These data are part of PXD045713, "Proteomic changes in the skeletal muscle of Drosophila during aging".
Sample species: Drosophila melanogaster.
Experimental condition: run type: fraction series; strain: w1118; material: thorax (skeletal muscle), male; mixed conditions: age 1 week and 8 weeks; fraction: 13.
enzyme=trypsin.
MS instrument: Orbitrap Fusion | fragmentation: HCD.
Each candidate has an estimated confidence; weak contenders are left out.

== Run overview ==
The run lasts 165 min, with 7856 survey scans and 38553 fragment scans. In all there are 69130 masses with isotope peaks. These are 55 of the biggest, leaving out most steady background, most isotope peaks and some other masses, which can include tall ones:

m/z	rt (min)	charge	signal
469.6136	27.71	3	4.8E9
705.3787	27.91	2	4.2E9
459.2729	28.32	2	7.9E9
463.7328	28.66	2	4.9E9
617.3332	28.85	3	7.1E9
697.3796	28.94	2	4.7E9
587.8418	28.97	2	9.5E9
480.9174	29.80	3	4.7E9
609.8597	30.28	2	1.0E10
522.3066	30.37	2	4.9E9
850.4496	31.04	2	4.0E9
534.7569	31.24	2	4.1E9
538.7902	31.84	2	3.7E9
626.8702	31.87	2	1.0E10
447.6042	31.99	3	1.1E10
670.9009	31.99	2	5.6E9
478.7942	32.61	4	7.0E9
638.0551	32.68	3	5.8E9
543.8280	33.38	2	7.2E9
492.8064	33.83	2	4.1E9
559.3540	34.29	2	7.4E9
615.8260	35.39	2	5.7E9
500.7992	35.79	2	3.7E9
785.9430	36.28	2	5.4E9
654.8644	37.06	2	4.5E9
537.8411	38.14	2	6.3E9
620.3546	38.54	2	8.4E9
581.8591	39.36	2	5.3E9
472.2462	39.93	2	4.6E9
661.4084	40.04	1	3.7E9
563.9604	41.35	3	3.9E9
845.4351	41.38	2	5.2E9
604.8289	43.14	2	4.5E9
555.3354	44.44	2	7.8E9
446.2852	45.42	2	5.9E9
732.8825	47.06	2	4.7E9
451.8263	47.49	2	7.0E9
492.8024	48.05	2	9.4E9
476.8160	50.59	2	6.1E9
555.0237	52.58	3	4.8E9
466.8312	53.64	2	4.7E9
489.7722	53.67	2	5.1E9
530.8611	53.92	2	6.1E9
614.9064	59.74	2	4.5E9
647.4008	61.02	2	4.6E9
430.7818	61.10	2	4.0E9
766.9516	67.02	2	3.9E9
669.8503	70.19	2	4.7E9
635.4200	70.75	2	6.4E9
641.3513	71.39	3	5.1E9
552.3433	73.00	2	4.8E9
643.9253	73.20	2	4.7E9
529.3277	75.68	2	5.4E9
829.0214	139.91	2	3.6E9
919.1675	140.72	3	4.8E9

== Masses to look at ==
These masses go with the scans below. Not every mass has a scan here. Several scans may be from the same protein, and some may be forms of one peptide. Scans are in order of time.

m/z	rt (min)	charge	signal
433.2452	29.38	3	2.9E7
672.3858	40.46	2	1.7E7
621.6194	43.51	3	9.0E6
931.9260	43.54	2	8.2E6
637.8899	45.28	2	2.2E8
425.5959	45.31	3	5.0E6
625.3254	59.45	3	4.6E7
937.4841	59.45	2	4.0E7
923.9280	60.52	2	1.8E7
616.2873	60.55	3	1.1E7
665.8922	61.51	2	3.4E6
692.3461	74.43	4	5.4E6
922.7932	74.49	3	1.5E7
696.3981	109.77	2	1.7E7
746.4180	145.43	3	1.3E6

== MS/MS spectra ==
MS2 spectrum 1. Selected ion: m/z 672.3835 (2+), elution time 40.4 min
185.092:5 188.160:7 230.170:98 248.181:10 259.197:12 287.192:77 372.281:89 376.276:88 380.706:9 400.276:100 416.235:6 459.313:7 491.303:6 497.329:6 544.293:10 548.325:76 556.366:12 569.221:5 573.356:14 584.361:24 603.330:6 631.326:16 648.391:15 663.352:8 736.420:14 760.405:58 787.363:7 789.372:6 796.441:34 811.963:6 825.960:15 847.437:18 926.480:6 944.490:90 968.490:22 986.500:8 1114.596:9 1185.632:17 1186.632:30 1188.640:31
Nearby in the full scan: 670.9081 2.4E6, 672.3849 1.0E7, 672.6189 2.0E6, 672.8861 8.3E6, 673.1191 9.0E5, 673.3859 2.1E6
Assigned peaks:
b2	400.276
intact tag	230.170
y7	944.490
a2	372.281
y1	376.276
b1	287.192
y3	548.325
y5	760.405
b6	796.441
b4	584.361
b8	968.490
y6	847.437
a1	259.197
a4	556.366
y5++	380.706
y4	663.352
y7-H2O	926.480
b3	497.329
y2	491.303
internal PSPDGD	569.221
internal PS	185.092
Possible peptides:
#1 [TMT6plex]-GLPSPDGDK[TMT6plex] (prob. 99%)
Protein: Microtubule-associated protein futsch (futsch, Q9W596)

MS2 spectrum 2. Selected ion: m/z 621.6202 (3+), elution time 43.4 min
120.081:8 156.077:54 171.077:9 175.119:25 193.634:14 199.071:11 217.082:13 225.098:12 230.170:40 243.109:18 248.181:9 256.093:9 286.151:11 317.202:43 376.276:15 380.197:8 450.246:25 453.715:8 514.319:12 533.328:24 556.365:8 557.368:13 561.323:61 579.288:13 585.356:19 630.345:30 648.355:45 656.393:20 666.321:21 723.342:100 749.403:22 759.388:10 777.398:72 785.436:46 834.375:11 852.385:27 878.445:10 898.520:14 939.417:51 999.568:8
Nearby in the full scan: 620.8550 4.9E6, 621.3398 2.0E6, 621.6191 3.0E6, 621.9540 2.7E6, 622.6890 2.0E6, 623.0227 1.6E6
Assigned peaks:
y6	723.342
b5	777.398
b3	561.323
y8	939.417
b4	648.355
b1	317.202
intact tag	230.170
b4-H2O	630.345
y7	852.385
y1	175.119
y3	450.246
a3	533.328
a5	749.403
y5	666.321
y4	579.288
internal SE	217.082
y7-H2O	834.375
internal SE-H2O	199.071
y2-NH3	286.151
b5-H2O	759.388
F immonium	120.081
Possible peptides:
#1 [TMT6plex]-SPFSEM[Oxidation]SEGSEFQR (prob. 99%)
Protein: 2-oxoglutarate dehydrogenase, mitochondrial (Ogdh1, A8JNU6)

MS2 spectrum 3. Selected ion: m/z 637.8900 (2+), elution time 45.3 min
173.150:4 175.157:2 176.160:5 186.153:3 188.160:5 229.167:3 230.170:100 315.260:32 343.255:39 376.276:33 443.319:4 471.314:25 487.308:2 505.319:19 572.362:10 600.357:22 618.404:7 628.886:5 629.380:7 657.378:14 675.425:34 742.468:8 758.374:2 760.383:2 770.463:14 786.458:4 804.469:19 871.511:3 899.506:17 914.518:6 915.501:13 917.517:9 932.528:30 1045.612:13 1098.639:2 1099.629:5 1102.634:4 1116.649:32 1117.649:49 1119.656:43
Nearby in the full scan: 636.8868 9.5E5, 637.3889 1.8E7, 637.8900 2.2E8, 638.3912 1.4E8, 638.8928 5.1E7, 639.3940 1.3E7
Assigned peaks:
intact tag	230.170
b1	343.255
y4	675.425
y1	376.276
a1	315.260
y6	932.528
b2	471.314
b3	600.357
y5	804.469
y2	505.319
b6	899.506
b4	657.378
b5	770.463
y6-NH3	915.501
a3	572.362
a5	742.468
p-NH3++	629.380
y3	618.404
y6-H2O	914.518
p-H2O++	628.886
a2	443.319
y5-H2O	786.458
a6	871.511
y2-H2O	487.308
Possible peptides:
#1 [TMT6plex]-IQEGLEK[TMT6plex] (prob. 99%)
Protein: Microtubule-associated protein futsch (futsch, Q9W596)

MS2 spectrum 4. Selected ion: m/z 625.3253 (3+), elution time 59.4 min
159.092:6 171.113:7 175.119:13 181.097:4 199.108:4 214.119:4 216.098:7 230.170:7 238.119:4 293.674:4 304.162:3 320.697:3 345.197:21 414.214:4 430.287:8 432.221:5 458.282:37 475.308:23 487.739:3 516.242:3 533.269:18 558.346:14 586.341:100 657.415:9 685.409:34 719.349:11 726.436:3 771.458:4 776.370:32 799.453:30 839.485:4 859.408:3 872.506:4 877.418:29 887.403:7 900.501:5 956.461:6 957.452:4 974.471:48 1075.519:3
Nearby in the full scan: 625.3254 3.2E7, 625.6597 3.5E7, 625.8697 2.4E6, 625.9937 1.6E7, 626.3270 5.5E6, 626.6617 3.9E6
Assigned peaks:
b3	586.341
y8	974.471
b2	458.282
b4	685.409
y6	776.370
b5	799.453
y7	877.418
b1	345.197
y4	533.269
a3	558.346
y1	175.119
y5	719.349
a4	657.415
a2	430.287
internal TP-CO	171.113
intact tag	230.170
internal NT	216.098
W immonium	159.092
y8-H2O	956.461
y3	432.221
b6	900.501
internal TP	199.108
internal TP-H2O	181.097
internal VN	214.119
y3-H2O	414.214
a6	872.506
a5	771.458
y8-NH3	957.452
y8++	487.739
y2	304.162
y9	1075.519
y7-H2O	859.408
y4-NH3	516.242
Possible peptides:
#1 [TMT6plex]-DLQVNTPTGWTQER (prob. 99%)
Protein: Guanosine-3',5'-bis(diphosphate) 3'-pyrophosphohydrolase MESH1 (Mesh1, Q9VAM9)

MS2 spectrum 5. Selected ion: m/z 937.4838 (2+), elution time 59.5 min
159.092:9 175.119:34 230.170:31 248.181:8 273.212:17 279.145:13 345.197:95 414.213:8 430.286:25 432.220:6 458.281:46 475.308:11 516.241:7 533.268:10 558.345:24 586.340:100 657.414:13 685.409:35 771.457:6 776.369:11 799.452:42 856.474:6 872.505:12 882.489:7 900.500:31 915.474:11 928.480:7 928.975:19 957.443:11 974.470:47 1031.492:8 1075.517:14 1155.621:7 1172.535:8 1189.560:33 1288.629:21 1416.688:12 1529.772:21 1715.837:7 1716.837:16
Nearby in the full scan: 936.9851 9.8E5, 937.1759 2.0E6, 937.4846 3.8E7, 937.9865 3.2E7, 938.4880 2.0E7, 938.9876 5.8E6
The same neutral mass as scan 4, in a different charge state and at about the same time. Recurring here: that scan's b5, b6, y1, y3, y4, y6, y8 and y9.
Assigned peaks:
b3	586.340
b1	345.197
y8	974.470
b2	458.281
b5	799.452
b4	685.409
y1	175.119
y10	1189.560
intact tag	230.170
b6	900.500
a2	430.286
a3	558.345
y13	1529.772
y11	1288.629
p-NH3++	928.975
y9	1075.517
a4	657.414
y12	1416.688
a6	872.505
y8-NH3	957.443
y6	776.369
y4	533.268
W immonium	159.092
y3-H2O	414.213
y10-NH3	1172.535
b6-H2O	882.489
b9	1155.621
p-H2O++	928.480
y4-NH3	516.241
y3	432.220
a5	771.457
Possible peptides:
#1 [TMT6plex]-DLQVNTPTGWTQER (prob. 99%)
Protein: Guanosine-3',5'-bis(diphosphate) 3'-pyrophosphohydrolase MESH1 (Mesh1, Q9VAM9)

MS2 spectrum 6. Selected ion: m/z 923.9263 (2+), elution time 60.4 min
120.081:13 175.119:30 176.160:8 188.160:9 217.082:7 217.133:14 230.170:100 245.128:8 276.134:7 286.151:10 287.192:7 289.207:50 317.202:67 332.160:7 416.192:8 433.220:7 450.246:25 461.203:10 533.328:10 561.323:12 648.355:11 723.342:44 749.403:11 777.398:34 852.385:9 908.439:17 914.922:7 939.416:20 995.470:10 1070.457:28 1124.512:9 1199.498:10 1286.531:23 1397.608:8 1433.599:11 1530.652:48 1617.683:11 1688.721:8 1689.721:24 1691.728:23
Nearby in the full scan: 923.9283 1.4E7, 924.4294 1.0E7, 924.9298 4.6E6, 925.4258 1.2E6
Against scan 2, this peptide measures about 16.00 Da lighter. Shared peaks include that scan's b3, b4, b5, y1, y3, y6, y7 and y8.
Assigned peaks:
intact tag	230.170
b1	317.202
a1	289.207
y13	1530.652
y6	723.342
b5	777.398
y1	175.119
y9	1070.457
y3	450.246
y11	1286.531
y8	939.416
b6	908.439
internal PF-CO	217.133
F immonium	120.081
b3	561.323
b4	648.355
y12	1433.599
a5	749.403
b7	995.470
y8-H2O++	461.203
y10	1199.498
a3	533.328
y2-NH3	286.151
b8	1124.512
y7	852.385
b11	1397.608
internal PF	245.128
p-H2O++	914.922
internal SE	217.082
y3-NH3	433.220
internal PFS	332.160
internal FQ	276.134
Possible peptides:
#1 [TMT6plex]-SPFSEMSEGSEFQR (prob. 99%)
Protein: 2-oxoglutarate dehydrogenase, mitochondrial (Ogdh1, A8JNU6)

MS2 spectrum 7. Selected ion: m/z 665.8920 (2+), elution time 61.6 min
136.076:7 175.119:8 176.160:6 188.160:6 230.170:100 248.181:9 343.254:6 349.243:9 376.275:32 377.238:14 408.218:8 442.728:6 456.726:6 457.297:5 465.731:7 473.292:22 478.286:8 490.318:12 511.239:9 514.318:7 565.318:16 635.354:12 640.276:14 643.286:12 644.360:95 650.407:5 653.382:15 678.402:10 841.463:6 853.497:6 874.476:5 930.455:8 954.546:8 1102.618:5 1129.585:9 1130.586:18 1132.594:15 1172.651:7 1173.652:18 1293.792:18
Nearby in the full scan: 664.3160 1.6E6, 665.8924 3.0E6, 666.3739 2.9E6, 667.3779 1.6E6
Assigned peaks:
intact tag	230.170
y1	376.275
y2-NH3	473.292
b3	565.318
y3	653.382
b1	377.238
y2	490.318
b4	678.402
a1	349.243
y6	954.546
b2	478.286
Y immonium	136.076
y5	853.497
b5	841.463
a4	650.407
Possible peptides:
#1 [TMT6plex]-FTSIYNK[TMT6plex] (prob. 99%)
Protein: Defective proboscis extension response 21 (dpr21, A0A0C4DHN4)

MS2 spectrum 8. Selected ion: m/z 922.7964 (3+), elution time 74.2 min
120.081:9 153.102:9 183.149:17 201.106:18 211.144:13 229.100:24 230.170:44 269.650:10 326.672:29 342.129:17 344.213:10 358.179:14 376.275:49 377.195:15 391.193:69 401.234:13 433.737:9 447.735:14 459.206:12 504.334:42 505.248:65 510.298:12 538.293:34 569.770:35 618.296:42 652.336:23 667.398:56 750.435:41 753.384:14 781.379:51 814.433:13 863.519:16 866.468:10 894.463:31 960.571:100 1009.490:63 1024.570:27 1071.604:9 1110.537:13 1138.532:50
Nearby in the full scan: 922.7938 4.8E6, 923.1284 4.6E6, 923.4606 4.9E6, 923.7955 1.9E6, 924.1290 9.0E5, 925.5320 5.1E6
Assigned peaks:
y6-CH4SO	960.571
b5++	391.193
b7++	505.248
b7	1009.490
y3	667.398
b5	781.379
b8	1138.532
y1	376.275
intact tag	230.170
b9++	618.296
y2	504.334
y4-CH4SO	750.435
b8++	569.770
b3	538.293
b6	894.463
b4++	326.672
y6	1024.570
internal PM	229.100
b4	652.336
internal PM-CO	201.106
internal DEP	342.129
internal PL-CO	183.149
y5-CH4SO	863.519
internal PLM[Oxidation]	358.179
a5	753.384
b6++	447.735
y4	814.433
b2	401.234
a8	1110.537
internal PL	211.144
a3	510.298
b3++	269.650
a6	866.468
b1	344.213
F immonium	120.081
Possible peptides:
#1 [TMT6plex]-NGHNEIDEPMFTQPLM[Oxidation]YQK[TMT6plex] (prob. 99%)
Protein: 2-oxoglutarate dehydrogenase, mitochondrial (Ogdh1, A8JNU6)

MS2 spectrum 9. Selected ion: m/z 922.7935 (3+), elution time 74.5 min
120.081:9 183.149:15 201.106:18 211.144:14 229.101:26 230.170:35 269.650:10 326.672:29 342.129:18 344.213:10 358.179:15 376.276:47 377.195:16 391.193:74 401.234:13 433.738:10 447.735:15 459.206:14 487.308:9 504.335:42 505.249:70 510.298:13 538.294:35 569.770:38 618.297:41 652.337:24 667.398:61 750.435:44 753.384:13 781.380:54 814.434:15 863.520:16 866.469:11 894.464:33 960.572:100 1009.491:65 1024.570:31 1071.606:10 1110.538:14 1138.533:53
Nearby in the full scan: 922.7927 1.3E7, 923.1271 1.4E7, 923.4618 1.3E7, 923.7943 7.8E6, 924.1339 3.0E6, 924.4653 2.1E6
Same precursor as scan 8 and at about the same time. Shared peaks include scan 8's b8, b8++, b9++, y1, y2, y3, y4 and y6.
Assigned peaks:
y6-CH4SO	960.572
b5++	391.193
b7++	505.249
b7	1009.491
y3	667.398
b5	781.380
b8	1138.533
y1	376.276
y4-CH4SO	750.435
y2	504.335
b9++	618.297
b8++	569.770
b3	538.294
intact tag	230.170
b6	894.464
y6	1024.570
b4++	326.672
internal PM	229.101
b4	652.337
internal DEP	342.129
internal PM-CO	201.106
y5-CH4SO	863.520
y4	814.434
b6++	447.735
internal PL-CO	183.149
internal PLM[Oxidation]	358.179
a8	1110.538
internal PL	211.144
a5	753.384
a3	510.298
b2	401.234
a6	866.469
b3++	269.650
b1	344.213
F immonium	120.081
y2-NH3	487.308
Possible peptides:
#1 [TMT6plex]-NGHNEIDEPMFTQPLM[Oxidation]YQK[TMT6plex] (prob. 99%)
Protein: 2-oxoglutarate dehydrogenase, mitochondrial (Ogdh1, A8JNU6)

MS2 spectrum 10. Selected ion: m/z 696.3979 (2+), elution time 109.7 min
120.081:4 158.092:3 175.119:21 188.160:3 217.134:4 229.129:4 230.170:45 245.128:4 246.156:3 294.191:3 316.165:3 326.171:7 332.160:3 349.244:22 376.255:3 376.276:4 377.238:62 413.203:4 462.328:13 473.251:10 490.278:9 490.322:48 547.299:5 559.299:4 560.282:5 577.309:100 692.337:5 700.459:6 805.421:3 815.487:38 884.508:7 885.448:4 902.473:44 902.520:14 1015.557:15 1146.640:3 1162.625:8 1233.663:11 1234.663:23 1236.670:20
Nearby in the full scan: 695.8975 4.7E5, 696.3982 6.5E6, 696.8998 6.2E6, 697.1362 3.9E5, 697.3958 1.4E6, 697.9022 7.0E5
Assigned peaks:
y5	577.309
b1	377.238
b2	490.322
intact tag	230.170
y8	902.473
b5	815.487
a1	349.244
y1	175.119
y9	1015.557
b6	902.520
a2	462.328
y4-NH3	473.251
y4	490.278
internal PLD	326.171
b6-H2O	884.508
b4	700.459
y6	692.337
y5-NH3	560.282
internal PF-CO	217.134
y8-NH3	885.448
y5-H2O	559.299
internal PF	245.128
y2-NH3	229.129
F immonium	120.081
internal PLDS	413.203
y1-NH3	158.092
internal PFA	316.165
y7	805.421
internal SPF	332.160
y2	246.156
b8	1146.640
Possible peptides:
#1 [TMT6plex]-FLPLDSPFAR (prob. 99%)
Protein: FI04032p (CG12581-RA, B8A3W3)

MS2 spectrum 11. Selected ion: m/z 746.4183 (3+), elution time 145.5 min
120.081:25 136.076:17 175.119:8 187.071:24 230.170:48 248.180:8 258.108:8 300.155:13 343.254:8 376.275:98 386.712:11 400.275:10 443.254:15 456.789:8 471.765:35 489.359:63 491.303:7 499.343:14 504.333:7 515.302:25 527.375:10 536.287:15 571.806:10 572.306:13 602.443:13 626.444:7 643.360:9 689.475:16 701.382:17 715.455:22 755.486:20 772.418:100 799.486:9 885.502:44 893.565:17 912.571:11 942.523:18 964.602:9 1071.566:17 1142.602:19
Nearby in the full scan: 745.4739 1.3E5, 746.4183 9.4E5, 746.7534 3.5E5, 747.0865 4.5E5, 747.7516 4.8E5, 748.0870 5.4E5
Assigned peaks:
b5	772.418
y1	376.275
y2	489.359
intact tag	230.170
b6	885.502
F immonium	120.081
b3	515.302
internal AD	187.071
b9	1142.602
b7	942.523
b8	1071.566
y6	893.565
b4	701.382
y4	689.475
internal LGE	300.155
y3	602.443
b2	400.275
y7	964.602
internal GEA	258.108
Possible peptides:
#1 [TMT6plex]-VADWALGEAMAFGSLLK[TMT6plex] (prob. 99%)
Protein: 2-oxoglutarate dehydrogenase, mitochondrial (Ogdh1, A8JNU6)

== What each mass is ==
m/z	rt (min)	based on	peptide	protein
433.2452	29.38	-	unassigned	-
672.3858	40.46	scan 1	[TMT6plex]-GLPSPDGDK[TMT6plex]	futsch
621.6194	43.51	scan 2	[TMT6plex]-SPFSEM[Oxidation]SEGSEFQR	Ogdh1
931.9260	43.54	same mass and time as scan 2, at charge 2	[TMT6plex]-SPFSEM[Oxidation]SEGSEFQR	Ogdh1
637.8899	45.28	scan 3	[TMT6plex]-IQEGLEK[TMT6plex]	futsch
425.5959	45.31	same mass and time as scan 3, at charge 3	[TMT6plex]-IQEGLEK[TMT6plex]	futsch
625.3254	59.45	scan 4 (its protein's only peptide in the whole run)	[TMT6plex]-DLQVNTPTGWTQER	Mesh1 (rests on one peptide)
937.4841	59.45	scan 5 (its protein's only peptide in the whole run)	[TMT6plex]-DLQVNTPTGWTQER	Mesh1 (rests on one peptide)
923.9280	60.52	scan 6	[TMT6plex]-SPFSEMSEGSEFQR	Ogdh1
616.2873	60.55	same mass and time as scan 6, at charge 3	[TMT6plex]-SPFSEMSEGSEFQR	Ogdh1
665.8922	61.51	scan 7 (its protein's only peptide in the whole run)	[TMT6plex]-FTSIYNK[TMT6plex]	dpr21 (rests on one peptide)
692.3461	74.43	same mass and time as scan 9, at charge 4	[TMT6plex]-NGHNEIDEPMFTQPLM[Oxidation]YQK[TMT6plex]	Ogdh1
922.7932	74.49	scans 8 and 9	[TMT6plex]-NGHNEIDEPMFTQPLM[Oxidation]YQK[TMT6plex]	Ogdh1
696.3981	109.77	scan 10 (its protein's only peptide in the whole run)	[TMT6plex]-FLPLDSPFAR	FI04032p (B8A3W3) (rests on one peptide)
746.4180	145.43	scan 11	[TMT6plex]-VADWALGEAMAFGSLLK[TMT6plex]	Ogdh1

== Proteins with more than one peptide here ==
- Scans 1 and 3: 2 peptides of Microtubule-associated protein futsch (futsch, Q9W596). These scans cover residues 424-432 and 556-562 of its 5495 residues.
- Scans 2, 6, 8, 9 and 11: 3 peptides of 2-oxoglutarate dehydrogenase, mitochondrial (Ogdh1, A8JNU6). These scans cover residues 505-523, 643-659 and 862-875 of its 1105 residues.